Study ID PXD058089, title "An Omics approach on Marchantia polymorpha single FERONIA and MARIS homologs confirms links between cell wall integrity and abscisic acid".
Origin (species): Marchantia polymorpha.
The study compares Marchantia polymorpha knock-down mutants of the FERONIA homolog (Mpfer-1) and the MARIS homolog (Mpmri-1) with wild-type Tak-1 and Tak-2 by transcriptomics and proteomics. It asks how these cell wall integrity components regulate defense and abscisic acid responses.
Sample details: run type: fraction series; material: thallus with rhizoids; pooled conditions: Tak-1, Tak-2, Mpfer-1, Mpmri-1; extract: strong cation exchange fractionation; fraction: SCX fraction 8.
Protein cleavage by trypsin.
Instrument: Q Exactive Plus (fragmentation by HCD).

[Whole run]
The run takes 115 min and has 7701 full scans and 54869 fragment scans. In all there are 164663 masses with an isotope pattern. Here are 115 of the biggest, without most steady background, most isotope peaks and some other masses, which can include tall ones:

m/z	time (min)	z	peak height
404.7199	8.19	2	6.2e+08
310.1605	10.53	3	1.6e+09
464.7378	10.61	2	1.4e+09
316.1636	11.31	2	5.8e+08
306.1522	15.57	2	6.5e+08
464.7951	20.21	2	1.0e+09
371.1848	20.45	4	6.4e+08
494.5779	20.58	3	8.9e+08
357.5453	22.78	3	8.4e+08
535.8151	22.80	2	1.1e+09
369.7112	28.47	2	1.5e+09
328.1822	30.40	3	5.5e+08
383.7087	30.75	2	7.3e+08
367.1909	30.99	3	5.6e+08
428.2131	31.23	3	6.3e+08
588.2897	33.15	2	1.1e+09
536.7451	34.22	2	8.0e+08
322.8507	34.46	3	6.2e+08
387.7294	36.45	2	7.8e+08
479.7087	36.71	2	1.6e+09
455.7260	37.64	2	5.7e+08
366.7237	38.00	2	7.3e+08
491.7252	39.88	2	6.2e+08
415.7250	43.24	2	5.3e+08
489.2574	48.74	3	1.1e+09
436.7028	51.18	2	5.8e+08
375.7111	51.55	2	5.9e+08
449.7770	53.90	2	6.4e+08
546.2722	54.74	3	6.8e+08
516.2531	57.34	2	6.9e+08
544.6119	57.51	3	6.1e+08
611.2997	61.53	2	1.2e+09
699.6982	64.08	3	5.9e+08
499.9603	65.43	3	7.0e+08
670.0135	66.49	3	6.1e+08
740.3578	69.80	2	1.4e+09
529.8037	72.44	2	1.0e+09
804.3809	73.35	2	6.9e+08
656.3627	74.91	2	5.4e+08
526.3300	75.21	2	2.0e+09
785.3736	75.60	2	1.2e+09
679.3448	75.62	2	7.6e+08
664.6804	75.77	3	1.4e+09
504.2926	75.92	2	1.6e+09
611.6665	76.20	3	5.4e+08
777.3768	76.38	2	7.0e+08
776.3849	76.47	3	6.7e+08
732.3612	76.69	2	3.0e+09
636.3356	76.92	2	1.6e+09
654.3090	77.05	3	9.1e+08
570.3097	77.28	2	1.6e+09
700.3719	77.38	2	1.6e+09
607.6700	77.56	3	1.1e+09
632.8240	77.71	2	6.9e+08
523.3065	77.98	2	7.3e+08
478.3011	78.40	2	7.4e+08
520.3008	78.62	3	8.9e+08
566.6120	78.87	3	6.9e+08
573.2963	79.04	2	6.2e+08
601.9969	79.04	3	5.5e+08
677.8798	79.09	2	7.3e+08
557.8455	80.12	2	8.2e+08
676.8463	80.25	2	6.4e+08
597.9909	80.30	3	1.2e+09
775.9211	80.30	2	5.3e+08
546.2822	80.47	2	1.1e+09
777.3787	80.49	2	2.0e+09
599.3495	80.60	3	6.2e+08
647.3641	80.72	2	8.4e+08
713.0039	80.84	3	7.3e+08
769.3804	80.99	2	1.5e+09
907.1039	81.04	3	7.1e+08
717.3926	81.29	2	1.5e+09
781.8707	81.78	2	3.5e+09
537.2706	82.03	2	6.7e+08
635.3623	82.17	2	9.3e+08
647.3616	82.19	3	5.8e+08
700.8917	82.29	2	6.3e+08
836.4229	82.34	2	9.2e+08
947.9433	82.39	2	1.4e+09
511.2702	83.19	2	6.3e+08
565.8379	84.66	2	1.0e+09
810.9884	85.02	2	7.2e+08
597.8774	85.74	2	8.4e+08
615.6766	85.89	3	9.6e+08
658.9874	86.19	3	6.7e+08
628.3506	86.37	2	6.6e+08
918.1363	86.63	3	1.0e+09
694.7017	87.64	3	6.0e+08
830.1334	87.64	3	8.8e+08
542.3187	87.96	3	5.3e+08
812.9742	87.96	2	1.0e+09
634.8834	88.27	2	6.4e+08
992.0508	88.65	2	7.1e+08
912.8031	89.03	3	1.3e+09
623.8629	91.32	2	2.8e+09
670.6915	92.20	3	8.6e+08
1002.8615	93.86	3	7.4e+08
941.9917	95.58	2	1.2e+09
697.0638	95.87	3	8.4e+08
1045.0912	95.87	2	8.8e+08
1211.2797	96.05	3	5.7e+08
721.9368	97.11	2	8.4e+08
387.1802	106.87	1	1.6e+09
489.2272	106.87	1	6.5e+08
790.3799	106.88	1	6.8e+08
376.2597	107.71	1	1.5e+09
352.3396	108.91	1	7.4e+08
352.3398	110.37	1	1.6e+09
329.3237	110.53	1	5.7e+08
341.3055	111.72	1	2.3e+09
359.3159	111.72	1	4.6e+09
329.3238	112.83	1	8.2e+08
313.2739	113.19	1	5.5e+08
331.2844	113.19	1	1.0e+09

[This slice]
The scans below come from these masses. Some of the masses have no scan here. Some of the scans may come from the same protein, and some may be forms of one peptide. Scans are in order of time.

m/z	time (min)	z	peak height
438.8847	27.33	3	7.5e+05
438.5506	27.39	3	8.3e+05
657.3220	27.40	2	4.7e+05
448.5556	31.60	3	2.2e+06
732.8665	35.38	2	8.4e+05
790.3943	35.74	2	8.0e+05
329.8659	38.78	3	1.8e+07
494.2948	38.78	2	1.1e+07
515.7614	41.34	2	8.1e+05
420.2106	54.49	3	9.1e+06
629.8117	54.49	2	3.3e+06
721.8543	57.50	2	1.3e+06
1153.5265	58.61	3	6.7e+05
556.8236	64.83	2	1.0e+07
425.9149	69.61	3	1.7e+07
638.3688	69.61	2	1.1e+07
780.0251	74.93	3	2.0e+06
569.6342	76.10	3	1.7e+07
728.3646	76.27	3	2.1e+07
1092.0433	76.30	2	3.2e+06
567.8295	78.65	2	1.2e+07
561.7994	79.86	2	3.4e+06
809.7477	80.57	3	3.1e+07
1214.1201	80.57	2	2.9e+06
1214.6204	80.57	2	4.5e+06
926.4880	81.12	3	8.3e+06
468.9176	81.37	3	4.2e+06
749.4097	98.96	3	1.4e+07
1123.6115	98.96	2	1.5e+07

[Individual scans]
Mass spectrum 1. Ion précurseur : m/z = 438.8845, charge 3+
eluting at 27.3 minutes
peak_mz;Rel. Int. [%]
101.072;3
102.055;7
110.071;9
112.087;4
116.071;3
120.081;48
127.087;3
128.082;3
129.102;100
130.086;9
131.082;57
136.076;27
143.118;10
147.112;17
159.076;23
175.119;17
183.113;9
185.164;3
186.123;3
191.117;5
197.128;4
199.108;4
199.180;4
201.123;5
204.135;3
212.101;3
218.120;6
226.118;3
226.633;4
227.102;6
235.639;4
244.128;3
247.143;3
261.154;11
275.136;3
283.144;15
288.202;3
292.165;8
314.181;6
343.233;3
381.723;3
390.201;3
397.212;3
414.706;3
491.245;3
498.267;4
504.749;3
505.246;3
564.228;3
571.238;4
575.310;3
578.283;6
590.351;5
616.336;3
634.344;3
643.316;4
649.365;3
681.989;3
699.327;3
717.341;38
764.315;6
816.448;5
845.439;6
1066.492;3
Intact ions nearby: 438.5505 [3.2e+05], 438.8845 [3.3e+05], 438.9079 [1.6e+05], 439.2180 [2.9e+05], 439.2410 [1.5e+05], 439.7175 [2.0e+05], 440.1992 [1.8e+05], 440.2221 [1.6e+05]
Sequence: SAFYKPETENK with an M+1 precursor
Certainty: 99%
Alternative assignments: none
From: Tify domain-containing protein (AXG93_1865s1290, A0A176WI64)
Explained peaks:
imm E: 102.055
imm F: 120.081
y1-H2O: 129.102
y1-NH3: 130.086
y2 2+: 131.082
imm Y: 136.076
y1: 147.112
b2: 159.076
int PE-CO: 199.108
int PE: 227.102
y2-NH3: 244.128
y2: 261.154
int YK: 292.165
y3: 390.201
y7-NH3 2+: 414.706
y4: 491.245
y8 2+: 504.749
y8 2+ iso1: 505.246
int PETEN: 571.238
y9 2+: 578.283
y6-H2O: 699.327
y6: 717.341
y7: 845.439

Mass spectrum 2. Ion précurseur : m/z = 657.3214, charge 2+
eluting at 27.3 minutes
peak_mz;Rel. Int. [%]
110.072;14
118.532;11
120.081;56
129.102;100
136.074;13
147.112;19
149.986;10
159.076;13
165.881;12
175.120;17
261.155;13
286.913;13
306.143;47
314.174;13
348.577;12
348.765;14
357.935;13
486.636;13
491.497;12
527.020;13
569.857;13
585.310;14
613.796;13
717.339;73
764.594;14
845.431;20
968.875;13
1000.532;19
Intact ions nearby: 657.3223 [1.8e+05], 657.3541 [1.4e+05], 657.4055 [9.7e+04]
Sequence: SAFYKPETENK
Certainty: 98%
Alternative assignments: none
From: Tify domain-containing protein (AXG93_1865s1290, A0A176WI64)
Explained peaks:
imm F: 120.081
y1-H2O: 129.102
imm Y: 136.074
y1: 147.112
b2: 159.076
y2: 261.155
b3: 306.143
y6: 717.339
y7: 845.431

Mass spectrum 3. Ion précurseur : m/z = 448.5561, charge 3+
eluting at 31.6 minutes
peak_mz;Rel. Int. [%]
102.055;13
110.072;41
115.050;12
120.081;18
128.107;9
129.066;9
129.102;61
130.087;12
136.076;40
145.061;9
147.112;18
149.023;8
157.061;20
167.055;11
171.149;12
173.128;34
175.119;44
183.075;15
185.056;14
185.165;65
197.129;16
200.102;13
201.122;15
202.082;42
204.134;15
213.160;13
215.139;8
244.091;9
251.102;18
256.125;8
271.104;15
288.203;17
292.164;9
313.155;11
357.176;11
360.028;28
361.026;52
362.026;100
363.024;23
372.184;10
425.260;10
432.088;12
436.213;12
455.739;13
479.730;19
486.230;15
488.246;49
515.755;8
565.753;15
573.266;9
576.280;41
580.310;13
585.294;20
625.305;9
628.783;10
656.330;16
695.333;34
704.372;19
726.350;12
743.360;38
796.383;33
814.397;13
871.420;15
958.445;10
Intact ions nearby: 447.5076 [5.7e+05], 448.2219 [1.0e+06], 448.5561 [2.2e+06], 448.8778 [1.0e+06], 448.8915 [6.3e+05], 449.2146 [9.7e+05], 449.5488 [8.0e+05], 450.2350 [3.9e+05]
Sequence: LVGDSGASAC[Carbamidomethyl]HLR with an M+1 precursor
Certainty: 99%
Alternative assignments: none
From: Class III HD-Zip protein (AXG93_2899s1140, A0A176VDL7)
Explained peaks:
imm H: 110.072
y1: 175.119
a2: 185.165
b2: 213.160
y2: 288.203
y6 2+: 372.184
y3: 425.260
y8 2+: 436.213
y9 2+: 479.730
y11 2+: 565.753
y4: 585.294
y5: 656.330
y6: 743.360
y7-H2O: 796.383
y7: 814.397
y8: 871.420
y9: 958.445

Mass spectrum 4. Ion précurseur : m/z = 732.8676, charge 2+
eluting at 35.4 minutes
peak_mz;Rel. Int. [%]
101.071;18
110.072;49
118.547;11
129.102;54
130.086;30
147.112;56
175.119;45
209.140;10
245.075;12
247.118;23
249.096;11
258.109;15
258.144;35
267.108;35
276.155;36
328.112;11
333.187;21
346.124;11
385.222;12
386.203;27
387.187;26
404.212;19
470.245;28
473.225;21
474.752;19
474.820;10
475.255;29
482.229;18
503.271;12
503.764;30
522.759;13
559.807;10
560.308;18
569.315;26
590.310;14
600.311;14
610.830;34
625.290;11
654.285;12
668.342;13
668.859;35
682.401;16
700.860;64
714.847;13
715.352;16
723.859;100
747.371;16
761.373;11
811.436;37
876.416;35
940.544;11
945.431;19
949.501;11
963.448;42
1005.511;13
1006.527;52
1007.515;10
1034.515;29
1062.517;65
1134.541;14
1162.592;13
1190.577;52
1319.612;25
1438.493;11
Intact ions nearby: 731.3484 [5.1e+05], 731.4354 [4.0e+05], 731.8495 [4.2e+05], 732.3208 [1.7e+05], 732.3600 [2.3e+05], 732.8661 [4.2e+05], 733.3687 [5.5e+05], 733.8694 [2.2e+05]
Sequence: unidentified

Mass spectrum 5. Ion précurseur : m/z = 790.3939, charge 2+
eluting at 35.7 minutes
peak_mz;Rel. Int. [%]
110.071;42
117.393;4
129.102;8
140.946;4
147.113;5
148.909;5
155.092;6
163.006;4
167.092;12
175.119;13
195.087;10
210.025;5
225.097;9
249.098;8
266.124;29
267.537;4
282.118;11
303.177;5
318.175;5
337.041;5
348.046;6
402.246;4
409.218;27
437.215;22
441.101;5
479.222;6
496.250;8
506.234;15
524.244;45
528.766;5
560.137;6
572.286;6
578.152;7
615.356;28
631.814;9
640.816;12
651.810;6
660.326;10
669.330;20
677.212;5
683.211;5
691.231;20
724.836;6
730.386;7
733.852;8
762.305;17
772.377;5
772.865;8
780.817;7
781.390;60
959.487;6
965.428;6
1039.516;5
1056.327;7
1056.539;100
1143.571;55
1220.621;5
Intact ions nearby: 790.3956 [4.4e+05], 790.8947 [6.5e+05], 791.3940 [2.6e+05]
Sequence: LEGHSPTQDGGVLNR
Certainty: 99%
Alternative assignments: none
From: Class III HD-Zip protein (AXG93_2899s1140, A0A176VDL7)
Explained peaks:
imm H: 110.071
int GH-CO: 167.092
y1: 175.119
int GH: 195.087
int HS: 225.097
int GHS: 282.118
y3: 402.246
a4: 409.218
b4: 437.215
a5: 496.250
b5-H2O: 506.234
b5: 524.244
y10 2+: 528.766
y11 2+: 572.286
y6: 615.356
y12-H2O 2+: 631.814
y12 2+: 640.816
y13-H2O 2+: 660.326
y13 2+: 669.330
y14-H2O 2+: 724.836
y7: 730.386
y14 2+: 733.852
precursor-H2O 2+: 781.390
y9: 959.487
b9: 965.428
y10-NH3: 1039.516
y10: 1056.539
y11: 1143.571

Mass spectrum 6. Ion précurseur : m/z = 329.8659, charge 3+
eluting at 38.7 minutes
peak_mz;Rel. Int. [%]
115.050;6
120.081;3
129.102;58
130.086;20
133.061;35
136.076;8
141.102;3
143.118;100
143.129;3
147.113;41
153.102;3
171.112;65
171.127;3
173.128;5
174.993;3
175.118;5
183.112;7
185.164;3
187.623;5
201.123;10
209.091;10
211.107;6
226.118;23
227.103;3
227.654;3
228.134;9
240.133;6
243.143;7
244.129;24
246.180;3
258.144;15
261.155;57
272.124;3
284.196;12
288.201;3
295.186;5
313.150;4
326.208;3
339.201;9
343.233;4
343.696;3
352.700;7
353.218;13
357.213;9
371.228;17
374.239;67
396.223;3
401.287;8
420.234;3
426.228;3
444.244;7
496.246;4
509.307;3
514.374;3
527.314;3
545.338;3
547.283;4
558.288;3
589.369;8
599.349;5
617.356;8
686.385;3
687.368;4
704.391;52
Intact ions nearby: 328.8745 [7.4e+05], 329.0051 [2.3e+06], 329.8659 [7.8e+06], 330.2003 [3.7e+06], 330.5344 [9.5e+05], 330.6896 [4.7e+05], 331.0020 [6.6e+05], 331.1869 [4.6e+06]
Sequence: GILSDKQVK
Certainty: 99%
Alternative assignments: none
From: 4-hydroxyphenylpyruvate dioxygenase (AXG93_1587s1030, A0A176WRF3)
Explained peaks:
y1-H2O: 129.102
y1-NH3: 130.086
a2: 143.118
y1: 147.113
b2-H2O: 153.102
b2: 171.112
int LS-CO: 173.128
int LS-H2O: 183.112
y3 2+: 187.623
int LS: 201.123
int QV: 228.134
int DK: 244.129
y2: 246.180
b3: 284.196
a4: 343.233
y6-H2O 2+: 343.696
y6 2+: 352.700
b4-H2O: 353.218
y3-NH3: 357.213
b4: 371.228
y3: 374.239
int LSDK: 444.244
y5-H2O: 599.349
y5: 617.356
y6-H2O: 686.385
y6-NH3: 687.368
y6: 704.391

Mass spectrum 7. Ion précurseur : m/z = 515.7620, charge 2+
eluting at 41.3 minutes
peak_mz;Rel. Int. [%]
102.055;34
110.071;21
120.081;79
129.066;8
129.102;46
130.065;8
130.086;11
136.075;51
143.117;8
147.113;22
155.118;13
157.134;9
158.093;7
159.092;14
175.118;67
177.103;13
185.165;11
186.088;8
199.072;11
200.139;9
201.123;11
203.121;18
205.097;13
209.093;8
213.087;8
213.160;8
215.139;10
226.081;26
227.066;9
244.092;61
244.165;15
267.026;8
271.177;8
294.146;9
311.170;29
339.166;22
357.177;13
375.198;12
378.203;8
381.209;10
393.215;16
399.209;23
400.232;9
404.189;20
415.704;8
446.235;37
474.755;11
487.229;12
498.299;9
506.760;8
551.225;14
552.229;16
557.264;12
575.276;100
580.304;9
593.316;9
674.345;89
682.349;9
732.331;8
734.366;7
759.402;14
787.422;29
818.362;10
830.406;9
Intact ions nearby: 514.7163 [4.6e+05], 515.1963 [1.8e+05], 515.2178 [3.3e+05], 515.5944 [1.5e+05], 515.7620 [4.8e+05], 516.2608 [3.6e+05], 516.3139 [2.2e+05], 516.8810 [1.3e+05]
Sequence: ENIVEAAER
Certainty: 99%
Alternative assignments: none
From: Aminotransferase class I/classII large domain-containing protein (AXG93_4472s1000, A0A176VK80)
Explained peaks:
a1: 102.055
y1-NH3: 158.093
y1: 175.118
int IV-CO: 185.165
int IV: 213.160
b2-H2O: 226.081
b2-NH3: 227.066
b2: 244.092
b3-H2O: 339.166
b3: 357.177
y3: 375.198
y4: 446.235
precursor-H2O 2+: 506.760
y5-H2O: 557.264
y5: 575.276
y6: 674.345
y7: 787.422

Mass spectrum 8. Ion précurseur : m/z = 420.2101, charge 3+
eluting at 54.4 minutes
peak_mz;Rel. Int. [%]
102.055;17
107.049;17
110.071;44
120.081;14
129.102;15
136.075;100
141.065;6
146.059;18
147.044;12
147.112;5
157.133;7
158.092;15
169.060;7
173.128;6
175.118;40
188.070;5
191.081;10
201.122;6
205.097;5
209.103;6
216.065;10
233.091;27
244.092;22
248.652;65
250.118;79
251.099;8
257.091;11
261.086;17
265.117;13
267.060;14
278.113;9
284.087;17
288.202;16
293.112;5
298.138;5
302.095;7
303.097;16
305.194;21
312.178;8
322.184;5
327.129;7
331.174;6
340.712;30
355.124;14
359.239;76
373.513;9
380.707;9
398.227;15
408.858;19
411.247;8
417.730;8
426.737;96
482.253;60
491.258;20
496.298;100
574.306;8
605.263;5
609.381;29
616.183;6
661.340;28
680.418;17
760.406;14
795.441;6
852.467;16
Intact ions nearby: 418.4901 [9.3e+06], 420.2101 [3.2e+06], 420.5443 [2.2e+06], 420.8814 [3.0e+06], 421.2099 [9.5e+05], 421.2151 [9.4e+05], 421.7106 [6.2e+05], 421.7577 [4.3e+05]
Sequence: NYEGDALHALR
Certainty: 99%
Alternative assignments: none
From: non-specific serine/threonine protein kinase (Mp_7g09160, A0AAF6BXN8)
Explained peaks:
imm E: 102.055
imm H: 110.071
imm Y: 136.075
y1-NH3: 158.092
y1: 175.118
int HA: 209.103
int GDA: 244.092
y4 2+: 248.652
a2: 250.118
b2-NH3: 261.086
int YE-CO: 265.117
b2: 278.113
int EGD-H2O: 284.087
y2: 288.202
int YE: 293.112
int EGD: 302.095
y5 2+: 305.194
int ALH: 322.184
y6 2+: 340.712
y3: 359.239
y7 2+: 398.227
y8-H2O 2+: 417.730
y8 2+: 426.737
y9-H2O 2+: 482.253
y9 2+: 491.258
y4: 496.298
y5: 609.381
y6: 680.418
y7: 795.441
y8: 852.467

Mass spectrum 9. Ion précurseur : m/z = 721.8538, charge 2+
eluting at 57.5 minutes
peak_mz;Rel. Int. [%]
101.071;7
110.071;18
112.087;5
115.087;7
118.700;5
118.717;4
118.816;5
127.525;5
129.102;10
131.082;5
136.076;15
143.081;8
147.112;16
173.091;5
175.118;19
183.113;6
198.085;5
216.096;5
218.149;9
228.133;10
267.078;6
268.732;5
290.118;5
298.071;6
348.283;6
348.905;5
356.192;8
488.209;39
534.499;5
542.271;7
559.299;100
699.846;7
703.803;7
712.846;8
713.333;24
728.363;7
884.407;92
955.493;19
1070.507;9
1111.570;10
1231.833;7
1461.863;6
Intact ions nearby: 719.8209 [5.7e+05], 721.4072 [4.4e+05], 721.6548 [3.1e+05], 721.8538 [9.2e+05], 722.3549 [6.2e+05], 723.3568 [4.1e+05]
Sequence: RSEDAPLDWPTR
Certainty: 80%
Alternative assignments: none
From: non-specific serine/threonine protein kinase (Mp_7g09160, A0AAF6BXN8), if the peptide is right
Explained peaks:
imm R-NH3: 112.087
y1: 175.118
y3-NH3: 356.192
b4: 488.209
y4-NH3: 542.271
y4: 559.299
precursor-H2O 2+: 712.846
precursor-NH3 2+: 713.333
b8: 884.407
y8: 955.493
b9: 1070.507

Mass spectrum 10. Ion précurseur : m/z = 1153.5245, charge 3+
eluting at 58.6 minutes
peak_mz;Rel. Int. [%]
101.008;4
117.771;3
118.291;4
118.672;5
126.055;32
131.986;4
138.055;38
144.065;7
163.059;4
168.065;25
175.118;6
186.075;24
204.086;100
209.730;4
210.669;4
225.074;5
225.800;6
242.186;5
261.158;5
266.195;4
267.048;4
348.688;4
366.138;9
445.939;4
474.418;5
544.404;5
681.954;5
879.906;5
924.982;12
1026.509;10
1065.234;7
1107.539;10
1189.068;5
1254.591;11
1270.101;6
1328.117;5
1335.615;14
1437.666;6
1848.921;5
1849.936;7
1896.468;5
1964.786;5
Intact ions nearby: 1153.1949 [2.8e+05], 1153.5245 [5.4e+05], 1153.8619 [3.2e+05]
Sequence: no peptide assigned

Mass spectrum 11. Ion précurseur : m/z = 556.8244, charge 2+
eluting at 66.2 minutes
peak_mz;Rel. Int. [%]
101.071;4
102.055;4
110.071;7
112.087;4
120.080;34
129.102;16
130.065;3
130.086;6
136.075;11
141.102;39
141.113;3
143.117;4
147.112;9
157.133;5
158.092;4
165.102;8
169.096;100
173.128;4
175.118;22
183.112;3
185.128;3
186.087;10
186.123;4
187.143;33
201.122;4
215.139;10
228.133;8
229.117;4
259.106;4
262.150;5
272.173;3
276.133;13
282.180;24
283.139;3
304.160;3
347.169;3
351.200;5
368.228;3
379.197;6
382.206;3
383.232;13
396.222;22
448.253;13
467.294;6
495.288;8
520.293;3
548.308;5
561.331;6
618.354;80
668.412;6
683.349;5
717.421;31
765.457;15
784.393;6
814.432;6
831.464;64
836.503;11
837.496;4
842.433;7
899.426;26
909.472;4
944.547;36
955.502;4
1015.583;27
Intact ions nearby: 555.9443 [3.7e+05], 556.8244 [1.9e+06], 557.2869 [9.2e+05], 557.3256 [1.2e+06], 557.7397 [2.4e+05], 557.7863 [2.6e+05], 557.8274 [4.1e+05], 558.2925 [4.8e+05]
Sequence: PAINVGISVSR
Certainty: 90%
Alternative assignments: none
From: ATP synthase subunit alpha, chloroplastic (atpA, P06283)
Explained peaks:
imm R-NH3: 112.087
a2: 141.102
int AI-CO: 157.133
y1-NH3: 158.092
b2: 169.096
int IS-CO: 173.128
y1: 175.118
int IS-H2O: 183.112
int AI: 185.128
int IS: 201.122
int IN: 228.133
y2: 262.150
b3: 282.180
a4: 368.228
b4-NH3: 379.197
b4: 396.222
y4: 448.253
a5: 467.294
b5: 495.288
precursor-NH3 2+: 548.308
y5: 561.331
y6: 618.354
y7: 717.421
y8-NH3: 814.432
y8: 831.464
y9: 944.547
y10: 1015.583

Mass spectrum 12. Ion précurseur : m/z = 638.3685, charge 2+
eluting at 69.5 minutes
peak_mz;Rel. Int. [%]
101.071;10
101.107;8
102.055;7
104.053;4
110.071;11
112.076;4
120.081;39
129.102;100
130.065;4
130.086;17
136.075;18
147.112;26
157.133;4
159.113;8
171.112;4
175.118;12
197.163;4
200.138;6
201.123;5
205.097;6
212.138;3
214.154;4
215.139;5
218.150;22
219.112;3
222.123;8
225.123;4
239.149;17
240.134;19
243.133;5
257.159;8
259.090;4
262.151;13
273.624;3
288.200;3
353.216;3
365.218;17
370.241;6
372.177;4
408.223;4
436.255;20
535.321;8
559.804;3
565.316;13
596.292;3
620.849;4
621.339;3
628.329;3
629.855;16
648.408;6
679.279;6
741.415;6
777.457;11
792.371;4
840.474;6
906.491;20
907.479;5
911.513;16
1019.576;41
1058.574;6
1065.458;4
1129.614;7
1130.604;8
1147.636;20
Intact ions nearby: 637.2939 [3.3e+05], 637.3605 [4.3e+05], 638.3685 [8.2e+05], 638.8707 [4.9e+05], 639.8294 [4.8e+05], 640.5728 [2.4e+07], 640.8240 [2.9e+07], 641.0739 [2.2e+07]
Sequence: KQLEELVAFAK
Certainty: 99%
Alternative assignments: none
From: Aminotransferase class I/classII large domain-containing protein (AXG93_4472s1000, A0A176VK80)
Explained peaks:
imm Q: 101.071
a1: 101.107
imm E: 102.055
imm F: 120.081
y1-H2O: 129.102
y1-NH3: 130.086
y1: 147.112
int VA: 171.112
y2-H2O: 200.138
y2-NH3: 201.123
int LE-CO: 215.139
y2: 218.150
int AF: 219.112
int LE-H2O: 225.123
b2-H2O: 239.149
b2-NH3: 240.134
int LE: 243.133
b2: 257.159
int EE: 259.090
b3-NH3: 353.216
y3: 365.218
b3: 370.241
int LEE: 372.177
y4: 436.255
y5: 535.321
b10 2+: 565.316
b5: 628.329
precursor-NH3 2+: 629.855
y6: 648.408
b6: 741.415
y7: 777.457
b7: 840.474
y8: 906.491
b8: 911.513
y9: 1019.576
b9: 1058.574
b10: 1129.614
y10-NH3: 1130.604
y10: 1147.636

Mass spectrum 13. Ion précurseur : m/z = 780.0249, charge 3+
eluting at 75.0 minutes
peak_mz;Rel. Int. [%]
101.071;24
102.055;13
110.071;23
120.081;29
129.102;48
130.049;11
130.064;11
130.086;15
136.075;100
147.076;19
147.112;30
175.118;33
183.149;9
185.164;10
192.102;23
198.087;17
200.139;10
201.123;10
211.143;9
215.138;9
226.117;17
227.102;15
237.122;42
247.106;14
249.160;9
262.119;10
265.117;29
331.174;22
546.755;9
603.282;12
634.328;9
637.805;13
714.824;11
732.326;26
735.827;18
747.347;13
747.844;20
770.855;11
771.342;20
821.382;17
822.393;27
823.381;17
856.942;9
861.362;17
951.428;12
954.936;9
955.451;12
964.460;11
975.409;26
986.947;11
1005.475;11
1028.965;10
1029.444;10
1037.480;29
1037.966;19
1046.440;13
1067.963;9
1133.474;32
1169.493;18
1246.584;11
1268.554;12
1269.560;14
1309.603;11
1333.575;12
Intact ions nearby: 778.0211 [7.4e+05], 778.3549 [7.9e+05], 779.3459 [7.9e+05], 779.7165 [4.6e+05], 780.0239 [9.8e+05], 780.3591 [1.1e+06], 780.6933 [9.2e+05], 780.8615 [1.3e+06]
Sequence: YTTM[Oxidation]ELIHSLSANEEDRNAQ
Certainty: 99%
Alternative assignments: none
From: Ubiquitin-like protease family profile domain-containing protein (AXG93_412s1150, A0A176VQU3)
Explained peaks:
imm Q: 101.071
imm E: 102.055
imm H: 110.071
y1-NH3: 130.049
imm Y: 136.075
y1: 147.076
int SL: 201.123
a2: 237.122
b2-H2O: 247.106
b2: 265.117
b9 2+: 546.755
y5: 603.282
b11-H2O 2+: 637.805
y6: 732.326
y13 2+: 735.827
y7: 861.362
y8: 975.409
y17 2+: 986.947
b8: 1005.475
y18-NH3 2+: 1028.965
y18 2+: 1037.480
y9: 1046.440
y10: 1133.474
y11: 1246.584
y12: 1333.575

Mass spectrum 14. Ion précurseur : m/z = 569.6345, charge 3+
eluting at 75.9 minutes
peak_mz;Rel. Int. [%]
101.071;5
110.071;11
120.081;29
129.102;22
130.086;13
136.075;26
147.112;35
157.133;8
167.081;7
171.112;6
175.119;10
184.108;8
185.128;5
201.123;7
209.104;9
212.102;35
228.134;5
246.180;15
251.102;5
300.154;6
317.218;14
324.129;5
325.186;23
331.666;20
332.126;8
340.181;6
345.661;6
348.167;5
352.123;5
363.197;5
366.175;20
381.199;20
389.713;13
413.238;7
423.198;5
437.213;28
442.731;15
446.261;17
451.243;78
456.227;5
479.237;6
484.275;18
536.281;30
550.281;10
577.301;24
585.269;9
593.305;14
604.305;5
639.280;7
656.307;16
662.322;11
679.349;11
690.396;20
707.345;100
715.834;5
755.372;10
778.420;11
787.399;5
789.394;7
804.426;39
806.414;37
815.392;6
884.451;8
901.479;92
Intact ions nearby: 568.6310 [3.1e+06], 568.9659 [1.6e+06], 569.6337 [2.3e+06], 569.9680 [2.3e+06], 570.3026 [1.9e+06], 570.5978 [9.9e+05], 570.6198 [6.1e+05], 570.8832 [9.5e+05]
Sequence: LDHAVGNVPNLMEAVK
Certainty: 99%
Alternative assignments: none
From: 4-hydroxyphenylpyruvate dioxygenase (AXG93_1587s1030, A0A176WRF3)
Explained peaks:
imm H: 110.071
y1-H2O: 129.102
y1-NH3: 130.086
y1: 147.112
int AV: 171.112
int PN-CO: 184.108
a2: 201.123
int HA: 209.104
int PN: 212.102
int NL: 228.134
y2: 246.180
int EAV: 300.154
y3: 317.218
int DHA: 324.129
int PNL: 325.186
int MEA: 332.126
b7-NH3 2+: 345.661
b3-H2O: 348.167
b3: 366.175
int DHAV: 423.198
b4: 437.213
y8-NH3 2+: 442.731
y4: 446.261
y8 2+: 451.243
int PNLM: 456.227
b5: 536.281
y5: 577.301
int PNLME: 585.269
b6: 593.305
int PNLMEA: 656.307
a7: 679.349
b7: 707.345
a8: 778.420
y7-NH3: 787.399
b8-NH3: 789.394
y7: 804.426
b8: 806.414
y8-NH3: 884.451
y8: 901.479

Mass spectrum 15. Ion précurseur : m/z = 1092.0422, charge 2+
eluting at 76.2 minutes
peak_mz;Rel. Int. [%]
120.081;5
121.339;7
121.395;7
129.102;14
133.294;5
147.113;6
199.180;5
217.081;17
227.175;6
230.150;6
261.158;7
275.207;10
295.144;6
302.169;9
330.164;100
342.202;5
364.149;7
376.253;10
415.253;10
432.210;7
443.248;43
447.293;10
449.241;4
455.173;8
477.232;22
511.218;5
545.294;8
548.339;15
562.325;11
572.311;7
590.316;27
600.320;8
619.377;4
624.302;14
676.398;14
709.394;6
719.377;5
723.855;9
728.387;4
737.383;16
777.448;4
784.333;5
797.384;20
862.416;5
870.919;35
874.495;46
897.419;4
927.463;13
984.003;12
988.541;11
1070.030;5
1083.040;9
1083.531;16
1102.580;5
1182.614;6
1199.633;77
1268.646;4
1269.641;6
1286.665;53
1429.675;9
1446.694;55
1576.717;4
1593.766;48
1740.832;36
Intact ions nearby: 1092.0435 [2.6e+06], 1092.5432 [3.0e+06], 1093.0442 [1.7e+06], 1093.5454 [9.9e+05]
Sequence: TDIIFFC[Carbamidomethyl]SPNNPTGATATKK
Certainty: 99%
Alternative assignments: none
From: Aminotransferase class I/classII large domain-containing protein (AXG93_4472s1000, A0A176VK80)
Explained peaks:
imm F: 120.081
y1-H2O: 129.102
y1: 147.113
int II-CO: 199.180
b2: 217.081
int II: 227.175
int TK: 230.150
int IF: 261.158
y2: 275.207
int FF: 295.144
a3: 302.169
b3: 330.164
int DII: 342.202
y3: 376.253
a4: 415.253
b4: 443.248
y4: 447.293
int FFC[Carbamidomethyl]: 455.173
y5: 548.339
a5: 562.325
b5-H2O: 572.311
b5: 590.316
y12 2+: 600.320
y6: 619.377
y7: 676.398
a6: 709.394
b6-H2O: 719.377
y14 2+: 723.855
b6: 737.383
y8: 777.448
y15 2+: 797.384
y16 2+: 870.919
y9: 874.495
b7: 897.419
y17 2+: 927.463
y18 2+: 984.003
y10: 988.541
precursor-H2O 2+: 1083.040
precursor-NH3 2+: 1083.531
y11: 1102.580
y12-NH3: 1182.614
y12: 1199.633
y13-H2O: 1268.646
y13-NH3: 1269.641
y13: 1286.665
y14-NH3: 1429.675
y14: 1446.694
y15: 1593.766
y16: 1740.832

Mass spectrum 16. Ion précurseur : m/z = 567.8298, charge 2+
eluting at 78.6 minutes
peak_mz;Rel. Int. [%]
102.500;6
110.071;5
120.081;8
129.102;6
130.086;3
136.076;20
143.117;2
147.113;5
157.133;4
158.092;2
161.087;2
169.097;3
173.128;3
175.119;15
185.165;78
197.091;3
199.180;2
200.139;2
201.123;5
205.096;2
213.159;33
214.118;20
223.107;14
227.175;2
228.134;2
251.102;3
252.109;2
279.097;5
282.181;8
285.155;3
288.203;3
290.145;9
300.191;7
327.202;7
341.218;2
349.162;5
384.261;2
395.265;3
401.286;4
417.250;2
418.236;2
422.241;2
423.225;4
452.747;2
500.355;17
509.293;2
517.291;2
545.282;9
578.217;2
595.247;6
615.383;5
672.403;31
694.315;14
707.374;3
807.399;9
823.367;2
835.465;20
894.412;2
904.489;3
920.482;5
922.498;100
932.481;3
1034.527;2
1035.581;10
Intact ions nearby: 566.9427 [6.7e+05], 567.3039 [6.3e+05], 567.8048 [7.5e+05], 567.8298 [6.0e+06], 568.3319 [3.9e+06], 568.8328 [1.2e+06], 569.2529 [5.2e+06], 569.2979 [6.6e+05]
Sequence: VLSYGDVLLR
Certainty: 99%
Alternative assignments: none
From: Ubiquitin-like protease family profile domain-containing protein (AXG93_412s1150, A0A176VQU3)
Explained peaks:
imm Y: 136.076
y1-NH3: 158.092
int LS-CO: 173.128
y1: 175.119
a2: 185.165
int LL-CO: 199.180
int LS: 201.123
b2: 213.159
int SY-CO: 223.107
int LL: 227.175
int SY: 251.102
b3-H2O: 282.181
y2: 288.203
b3: 300.191
y3-NH3: 384.261
y3: 401.286
y7 2+: 418.236
y8-H2O 2+: 452.747
y4: 500.355
y9-H2O 2+: 509.293
y5: 615.383
y6: 672.403
y7: 835.465
y8-H2O: 904.489
y8: 922.498
y9: 1035.581

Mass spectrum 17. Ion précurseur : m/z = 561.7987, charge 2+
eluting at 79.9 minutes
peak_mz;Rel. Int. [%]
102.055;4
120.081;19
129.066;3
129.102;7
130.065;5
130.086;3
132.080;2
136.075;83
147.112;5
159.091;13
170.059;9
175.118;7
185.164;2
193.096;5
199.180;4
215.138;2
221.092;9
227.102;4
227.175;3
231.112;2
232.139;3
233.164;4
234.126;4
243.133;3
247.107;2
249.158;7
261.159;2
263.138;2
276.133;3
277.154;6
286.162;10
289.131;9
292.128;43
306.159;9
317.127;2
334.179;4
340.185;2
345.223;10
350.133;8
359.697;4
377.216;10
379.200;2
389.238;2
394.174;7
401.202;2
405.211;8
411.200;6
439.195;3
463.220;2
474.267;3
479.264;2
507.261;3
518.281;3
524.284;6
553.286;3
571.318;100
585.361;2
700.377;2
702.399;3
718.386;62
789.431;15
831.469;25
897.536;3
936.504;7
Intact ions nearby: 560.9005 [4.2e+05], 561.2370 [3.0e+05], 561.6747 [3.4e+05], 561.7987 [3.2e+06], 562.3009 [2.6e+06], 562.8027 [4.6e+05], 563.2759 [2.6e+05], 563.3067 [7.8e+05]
Sequence: AGYLFPEIGR
Certainty: 99%
Alternative assignments: none
From: Aminotransferase class I/classII large domain-containing protein (AXG93_4472s1000, A0A176VK80)
Explained peaks:
imm E: 102.055
imm F: 120.081
b2: 129.066
imm Y: 136.075
y1: 175.118
int GY-CO: 193.096
int EI-CO: 215.138
int GY: 221.092
int PE: 227.102
y2: 232.139
int LF-CO: 233.164
int EI: 243.133
int LF: 261.159
y5-H2O 2+: 277.154
y5 2+: 286.162
b3: 292.128
int PEI: 340.185
y3: 345.223
y6 2+: 359.697
a4: 377.216
b4: 405.211
y4: 474.267
precursor-NH3 2+: 553.286
y5: 571.318
y6-H2O: 700.377
y6: 718.386
y7: 831.469

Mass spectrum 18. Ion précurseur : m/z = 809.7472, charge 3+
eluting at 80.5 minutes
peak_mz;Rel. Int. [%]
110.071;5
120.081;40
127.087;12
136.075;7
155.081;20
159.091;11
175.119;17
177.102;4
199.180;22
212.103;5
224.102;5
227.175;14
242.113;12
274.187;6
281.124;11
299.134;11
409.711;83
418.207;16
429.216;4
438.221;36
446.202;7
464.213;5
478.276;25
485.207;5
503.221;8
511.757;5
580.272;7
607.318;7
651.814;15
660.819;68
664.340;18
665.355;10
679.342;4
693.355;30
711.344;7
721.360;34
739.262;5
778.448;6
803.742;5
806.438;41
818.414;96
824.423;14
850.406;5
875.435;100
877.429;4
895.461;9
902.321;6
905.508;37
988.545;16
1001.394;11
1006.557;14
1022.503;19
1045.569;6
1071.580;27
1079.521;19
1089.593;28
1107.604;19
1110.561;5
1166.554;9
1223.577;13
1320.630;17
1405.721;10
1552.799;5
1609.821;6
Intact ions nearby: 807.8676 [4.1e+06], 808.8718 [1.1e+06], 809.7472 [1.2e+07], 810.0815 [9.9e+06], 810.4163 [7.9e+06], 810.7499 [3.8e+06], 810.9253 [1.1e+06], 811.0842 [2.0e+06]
Sequence: ILEEAHIVTTPGSGFGPGGEGFVR
Certainty: 99%
Alternative assignments: none
From: Aminotransferase class I/classII large domain-containing protein (AXG93_4472s1000, A0A176VK80)
Explained peaks:
imm H: 110.071
imm F: 120.081
int PG-CO: 127.087
int PG: 155.081
y1: 175.119
a2: 199.180
int GPG: 212.103
int PGS-H2O: 224.102
b2: 227.175
int PGS: 242.113
y2: 274.187
int PGSG: 299.134
y8 2+: 409.711
y9-H2O 2+: 429.216
y9 2+: 438.221
int PGSGF: 446.202
y4: 478.276
int PGSGFG: 503.221
y10 2+: 511.757
y5: 607.318
y14-H2O 2+: 651.814
y14 2+: 660.819
y6: 664.340
b6: 693.355
y15 2+: 711.344
y7: 721.360
a7: 778.448
precursor-H2O 3+: 803.742
b7: 806.438
y8: 818.414
y9: 875.435
b8: 905.508
b9-H2O: 988.545
b9: 1006.557
y10: 1022.503
y11: 1079.521
b10-H2O: 1089.593
b10: 1107.604
y12: 1166.554
y13: 1223.577
y14: 1320.630
b14: 1405.721
b15: 1552.799
b16: 1609.821

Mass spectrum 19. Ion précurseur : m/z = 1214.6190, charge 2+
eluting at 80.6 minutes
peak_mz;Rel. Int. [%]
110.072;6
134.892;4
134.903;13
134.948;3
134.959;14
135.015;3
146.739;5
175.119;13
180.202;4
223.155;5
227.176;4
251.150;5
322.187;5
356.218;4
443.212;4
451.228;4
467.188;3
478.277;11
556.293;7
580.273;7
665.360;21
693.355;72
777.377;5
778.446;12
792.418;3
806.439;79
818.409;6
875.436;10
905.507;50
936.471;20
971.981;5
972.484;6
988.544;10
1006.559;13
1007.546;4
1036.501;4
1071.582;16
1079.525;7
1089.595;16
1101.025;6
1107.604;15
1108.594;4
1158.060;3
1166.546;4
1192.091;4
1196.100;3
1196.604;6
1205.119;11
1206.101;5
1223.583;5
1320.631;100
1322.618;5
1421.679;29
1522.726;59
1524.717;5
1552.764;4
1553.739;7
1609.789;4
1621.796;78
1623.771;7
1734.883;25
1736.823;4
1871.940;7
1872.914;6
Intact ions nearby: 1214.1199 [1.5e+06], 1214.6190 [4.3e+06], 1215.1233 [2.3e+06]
Sequence: ILEEAHIVTTPGSGFGPGGEGFVR with an M+1 precursor
Certainty: 99%
Alternative assignments: none
From: Aminotransferase class I/classII large domain-containing protein (AXG93_4472s1000, A0A176VK80)
Explained peaks:
imm H: 110.072
y1: 175.119
int HI-CO: 223.155
b2: 227.176
int HI: 251.150
int AHI: 322.187
b3: 356.218
int LEEA: 443.212
int EAHI: 451.228
int EEAH: 467.188
y4: 478.277
b5: 556.293
a6: 665.360
b6: 693.355
a7: 778.446
b7: 806.439
y8: 818.409
y9: 875.436
b8: 905.507
y19 2+: 936.471
y20 2+: 971.981
y20 2+ iso1: 972.484
b9-H2O: 988.544
b9: 1006.559
y11: 1079.525
b10-H2O: 1089.595
y22 2+: 1101.025
b10: 1107.604
precursor-H2O 2+: 1205.119
y13: 1223.583
y14: 1320.631
y15: 1421.679
y16: 1522.726
y17: 1621.796
y18: 1734.883
y19: 1871.940

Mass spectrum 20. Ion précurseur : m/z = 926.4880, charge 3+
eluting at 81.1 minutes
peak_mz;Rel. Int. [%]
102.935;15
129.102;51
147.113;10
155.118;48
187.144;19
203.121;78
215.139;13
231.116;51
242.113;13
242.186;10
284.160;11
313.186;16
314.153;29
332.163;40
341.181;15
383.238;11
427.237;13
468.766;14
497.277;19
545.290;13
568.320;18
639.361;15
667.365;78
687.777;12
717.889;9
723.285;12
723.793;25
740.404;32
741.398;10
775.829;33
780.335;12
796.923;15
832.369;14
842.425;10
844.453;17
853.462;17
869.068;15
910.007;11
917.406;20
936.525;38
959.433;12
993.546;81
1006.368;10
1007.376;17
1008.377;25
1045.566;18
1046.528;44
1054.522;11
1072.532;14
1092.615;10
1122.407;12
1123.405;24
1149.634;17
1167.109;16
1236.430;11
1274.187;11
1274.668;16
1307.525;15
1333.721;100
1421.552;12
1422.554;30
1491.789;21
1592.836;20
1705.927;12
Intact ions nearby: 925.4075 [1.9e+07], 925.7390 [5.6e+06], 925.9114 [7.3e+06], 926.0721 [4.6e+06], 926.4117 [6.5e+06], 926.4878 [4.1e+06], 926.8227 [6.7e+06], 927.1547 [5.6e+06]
Sequence: VMTLNEGDVILTGTPSGVGPVTAGQHVK
Certainty: 99%
Alternative assignments: none
From: Fumarylacetoacetase-like C-terminal domain-containing protein (AXG93_2396s1250, A0A176VD29)
Explained peaks:
y1-H2O: 129.102
y1: 147.113
int TL-CO: 187.144
a2: 203.121
int TL: 215.139
b2: 231.116
int PSG: 242.113
b3-H2O: 314.153
b3: 332.163
int PSGV: 341.181
y3: 383.238
b4-H2O: 427.237
y9 2+: 468.766
y10 2+: 497.277
y5: 568.320
y6: 639.361
y14 2+: 667.365
y15 2+: 717.889
y7: 740.404
y17 2+: 796.923
y18-H2O 2+: 844.453
y18 2+: 853.462
y19 2+: 910.007
y9: 936.525
y10: 993.546
y22 2+: 1045.566
b10-H2O: 1054.522
b10: 1072.532
y11: 1092.615
y12: 1149.634
y24 2+: 1167.109
y14: 1333.721
y16: 1491.789
y17: 1592.836
y18: 1705.927

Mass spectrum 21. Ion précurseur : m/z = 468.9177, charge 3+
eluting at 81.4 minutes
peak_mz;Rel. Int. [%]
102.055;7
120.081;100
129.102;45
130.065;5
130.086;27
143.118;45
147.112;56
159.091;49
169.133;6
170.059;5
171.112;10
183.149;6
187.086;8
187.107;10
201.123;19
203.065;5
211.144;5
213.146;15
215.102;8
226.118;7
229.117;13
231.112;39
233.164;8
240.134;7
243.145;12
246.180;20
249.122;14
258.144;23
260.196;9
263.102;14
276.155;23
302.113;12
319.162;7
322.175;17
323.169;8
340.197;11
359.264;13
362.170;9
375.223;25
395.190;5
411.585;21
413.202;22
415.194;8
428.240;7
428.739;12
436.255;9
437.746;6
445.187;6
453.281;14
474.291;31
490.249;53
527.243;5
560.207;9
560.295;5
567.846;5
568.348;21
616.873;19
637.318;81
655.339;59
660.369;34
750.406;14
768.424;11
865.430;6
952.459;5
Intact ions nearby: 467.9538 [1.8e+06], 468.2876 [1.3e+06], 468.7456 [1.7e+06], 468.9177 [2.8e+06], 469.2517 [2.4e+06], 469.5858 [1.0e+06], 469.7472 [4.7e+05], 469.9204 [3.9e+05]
Sequence: KNPLSDLFDVEK
Certainty: 99%
Alternative assignments: none
From: 4-hydroxyphenylpyruvate dioxygenase (AXG93_1587s1030, A0A176WRF3)
Explained peaks:
imm E: 102.055
imm F: 120.081
y1-H2O: 129.102
y1-NH3: 130.086
y1: 147.112
int PL-CO: 183.149
int DV-CO: 187.107
int LS: 201.123
int SD: 203.065
int PL: 211.144
int DV: 215.102
b2-NH3: 226.118
int DL: 229.117
b2: 243.145
y2-H2O: 258.144
int FD: 263.102
y2: 276.155
y5 2+: 319.162
b3-NH3: 323.169
b3: 340.197
int FDV: 362.170
y3: 375.223
int PLSD: 413.202
b4-NH3: 436.255
b4: 453.281
y4: 490.249
y5: 637.318
b6: 655.339
y6: 750.406
b7: 768.424
y7: 865.430
y8: 952.459

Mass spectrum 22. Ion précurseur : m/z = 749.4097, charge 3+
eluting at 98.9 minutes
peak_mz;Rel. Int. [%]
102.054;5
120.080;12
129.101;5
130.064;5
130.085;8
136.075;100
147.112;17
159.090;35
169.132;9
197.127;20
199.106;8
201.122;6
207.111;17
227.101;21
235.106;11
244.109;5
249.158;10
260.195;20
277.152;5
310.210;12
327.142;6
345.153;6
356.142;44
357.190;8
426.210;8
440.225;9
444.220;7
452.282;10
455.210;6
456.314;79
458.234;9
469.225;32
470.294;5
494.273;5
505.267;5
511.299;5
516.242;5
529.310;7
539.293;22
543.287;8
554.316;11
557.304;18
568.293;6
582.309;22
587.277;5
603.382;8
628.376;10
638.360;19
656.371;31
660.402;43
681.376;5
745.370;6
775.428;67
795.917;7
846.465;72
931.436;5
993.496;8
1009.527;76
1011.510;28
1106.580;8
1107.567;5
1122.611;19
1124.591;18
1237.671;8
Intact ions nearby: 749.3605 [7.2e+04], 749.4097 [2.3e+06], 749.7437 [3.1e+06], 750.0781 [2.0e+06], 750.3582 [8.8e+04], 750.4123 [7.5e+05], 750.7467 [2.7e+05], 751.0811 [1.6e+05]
Sequence: LGWTVVPEELLYADGFPVIK
Certainty: 99%
Alternative assignments: none
From: Aminotransferase class I/classII large domain-containing protein (AXG93_4472s1000, A0A176VK80)
Explained peaks:
imm E: 102.054
imm F: 120.080
y1-H2O: 129.101
y1-NH3: 130.085
imm Y: 136.075
y1: 147.112
imm W: 159.090
int VP-CO: 169.132
int VP: 197.127
int PE-CO: 199.106
int TV: 201.122
int YA-CO: 207.111
int PE: 227.101
int YA: 235.106
int LY-CO: 249.158
y2: 260.195
int LY: 277.152
int PVI: 310.210
int GWT-H2O: 327.142
int GWT: 345.153
int PEE: 356.142
b3: 357.190
b4-H2O: 440.225
int GWTV: 444.220
int VPEE: 455.210
y4: 456.314
b4: 458.234
int PEEL: 469.225
y9 2+: 505.267
a5: 529.310
b5-H2O: 539.293
b5: 557.304
int PEELL: 582.309
y5: 603.382
a6: 628.376
b6-H2O: 638.360
b6: 656.371
y6: 660.402
int PEELLY: 745.370
y7: 775.428
y14 2+: 795.917
y8: 846.465
b9-H2O: 993.496
y9: 1009.527
b9: 1011.510
b10-H2O: 1106.580
y10: 1122.611
b10: 1124.591
b11: 1237.671

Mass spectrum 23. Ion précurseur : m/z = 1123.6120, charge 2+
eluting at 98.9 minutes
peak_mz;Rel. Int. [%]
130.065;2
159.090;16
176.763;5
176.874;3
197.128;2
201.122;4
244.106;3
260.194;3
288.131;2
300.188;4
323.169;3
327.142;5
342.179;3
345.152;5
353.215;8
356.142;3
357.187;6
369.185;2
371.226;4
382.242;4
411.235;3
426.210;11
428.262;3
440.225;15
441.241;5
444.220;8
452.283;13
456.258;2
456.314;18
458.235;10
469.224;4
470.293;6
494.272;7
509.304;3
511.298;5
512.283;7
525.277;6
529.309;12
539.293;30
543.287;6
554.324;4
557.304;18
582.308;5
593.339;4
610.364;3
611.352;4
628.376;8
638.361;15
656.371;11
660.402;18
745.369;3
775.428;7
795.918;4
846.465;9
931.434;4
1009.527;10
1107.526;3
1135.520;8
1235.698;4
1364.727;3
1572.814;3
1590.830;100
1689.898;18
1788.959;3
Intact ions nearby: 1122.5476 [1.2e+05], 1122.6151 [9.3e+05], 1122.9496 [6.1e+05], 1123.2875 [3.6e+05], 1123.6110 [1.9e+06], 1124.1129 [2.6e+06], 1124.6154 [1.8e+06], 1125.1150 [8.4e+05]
Same neutral mass as scan 22, at another charge and at about the same time. Recurring here: that scan's b6, y2, y4, y6, y7, y8, y9 and y14 2+.
Sequence: LGWTVVPEELLYADGFPVIK
Certainty: 99%
Alternative assignments: none
From: Aminotransferase class I/classII large domain-containing protein (AXG93_4472s1000, A0A176VK80)
Explained peaks:
imm W: 159.090
int VP: 197.128
int TV: 201.122
int GW: 244.106
y2: 260.194
int WT: 288.131
int TVV: 300.188
int GWT-H2O: 327.142
int GWT: 345.152
int PEE: 356.142
b3: 357.187
b4-H2O: 440.225
int GWTV: 444.220
y4: 456.314
b4: 458.235
int PEEL: 469.224
a5: 529.309
b5-H2O: 539.293
b5: 557.304
int PEELL: 582.308
a6: 628.376
b6-H2O: 638.361
b6: 656.371
y6: 660.402
int PEELLY: 745.369
y7: 775.428
y14 2+: 795.918
y8: 846.465
y9: 1009.527
y11: 1235.698
y12: 1364.727
y14-H2O: 1572.814
y14: 1590.830
y15: 1689.898
y16: 1788.959

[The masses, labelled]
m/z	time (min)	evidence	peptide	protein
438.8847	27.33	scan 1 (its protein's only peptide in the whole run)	SAFYKPETENK with an M+1 precursor	Tify domain-containing protein (A0A176WI64) (rests on one peptide)
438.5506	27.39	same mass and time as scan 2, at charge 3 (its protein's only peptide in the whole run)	SAFYKPETENK	Tify domain-containing protein (A0A176WI64) (rests on one peptide)
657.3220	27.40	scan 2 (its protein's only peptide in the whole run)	SAFYKPETENK	Tify domain-containing protein (A0A176WI64) (rests on one peptide)
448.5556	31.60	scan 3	LVGDSGASAC[Carbamidomethyl]HLR with an M+1 precursor	Class III HD-Zip protein (A0A176VDL7)
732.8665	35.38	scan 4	unlabelled	-
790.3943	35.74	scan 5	LEGHSPTQDGGVLNR	Class III HD-Zip protein (A0A176VDL7)
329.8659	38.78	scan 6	GILSDKQVK	4-hydroxyphenylpyruvate dioxygenase (A0A176WRF3)
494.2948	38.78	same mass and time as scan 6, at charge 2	GILSDKQVK	4-hydroxyphenylpyruvate dioxygenase (A0A176WRF3)
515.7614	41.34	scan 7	ENIVEAAER	Aminotransferase class I/classII large domain-containing protein (A0A176VK80)
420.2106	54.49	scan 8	NYEGDALHALR	non-specific serine/threonine protein kinase (A0AAF6BXN8)
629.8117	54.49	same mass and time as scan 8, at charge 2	NYEGDALHALR	non-specific serine/threonine protein kinase (A0AAF6BXN8)
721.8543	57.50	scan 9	RSEDAPLDWPTR (uncertain)	non-specific serine/threonine protein kinase (A0AAF6BXN8), if the peptide is right
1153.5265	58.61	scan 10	unlabelled	-
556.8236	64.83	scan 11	PAINVGISVSR	atpA
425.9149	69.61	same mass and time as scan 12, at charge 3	KQLEELVAFAK	Aminotransferase class I/classII large domain-containing protein (A0A176VK80)
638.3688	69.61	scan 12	KQLEELVAFAK	Aminotransferase class I/classII large domain-containing protein (A0A176VK80)
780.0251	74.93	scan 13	YTTM[Oxidation]ELIHSLSANEEDRNAQ	Ubiquitin-like protease family profile domain-containing protein (A0A176VQU3)
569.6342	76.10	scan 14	LDHAVGNVPNLMEAVK	4-hydroxyphenylpyruvate dioxygenase (A0A176WRF3)
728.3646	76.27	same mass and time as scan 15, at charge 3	TDIIFFC[Carbamidomethyl]SPNNPTGATATKK	Aminotransferase class I/classII large domain-containing protein (A0A176VK80)
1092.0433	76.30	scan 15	TDIIFFC[Carbamidomethyl]SPNNPTGATATKK	Aminotransferase class I/classII large domain-containing protein (A0A176VK80)
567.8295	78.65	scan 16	VLSYGDVLLR	Ubiquitin-like protease family profile domain-containing protein (A0A176VQU3)
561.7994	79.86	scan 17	AGYLFPEIGR	Aminotransferase class I/classII large domain-containing protein (A0A176VK80)
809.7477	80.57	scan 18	ILEEAHIVTTPGSGFGPGGEGFVR	Aminotransferase class I/classII large domain-containing protein (A0A176VK80)
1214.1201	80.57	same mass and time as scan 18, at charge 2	ILEEAHIVTTPGSGFGPGGEGFVR	Aminotransferase class I/classII large domain-containing protein (A0A176VK80)
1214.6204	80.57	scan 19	ILEEAHIVTTPGSGFGPGGEGFVR with an M+1 precursor	Aminotransferase class I/classII large domain-containing protein (A0A176VK80)
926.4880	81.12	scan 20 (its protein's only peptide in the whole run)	VMTLNEGDVILTGTPSGVGPVTAGQHVK	Fumarylacetoacetase-like C-terminal domain-containing protein (A0A176VD29) (rests on one peptide)
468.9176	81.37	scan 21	KNPLSDLFDVEK	4-hydroxyphenylpyruvate dioxygenase (A0A176WRF3)
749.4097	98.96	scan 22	LGWTVVPEELLYADGFPVIK	Aminotransferase class I/classII large domain-containing protein (A0A176VK80)
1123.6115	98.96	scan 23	LGWTVVPEELLYADGFPVIK	Aminotransferase class I/classII large domain-containing protein (A0A176VK80)

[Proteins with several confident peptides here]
- Scans 3 and 5: 2 peptides of Class III HD-Zip protein (AXG93_2899s1140, A0A176VDL7). These scans cover residues 585-599 and 675-687 of its 899 residues.
- Scans 6, 14 and 21: 3 peptides of 4-hydroxyphenylpyruvate dioxygenase (AXG93_1587s1030, A0A176WRF3). These scans cover residues 154-165, 338-353 and 466-474 of its 558 residues.
- Scans 7, 12, 15, 17, 18, 19, 22 and 23: 6 peptides of Aminotransferase class I/classII large domain-containing protein (AXG93_4472s1000, A0A176VK80). These scans cover residues 80-89, 247-276, 327-346, 429-452 and 460-468 of its 474 residues.
- Scans 13 and 16: 2 peptides of Ubiquitin-like protease family profile domain-containing protein (AXG93_412s1150, A0A176VQU3). These scans cover residues 8-17 and 218-237 of its 237 residues.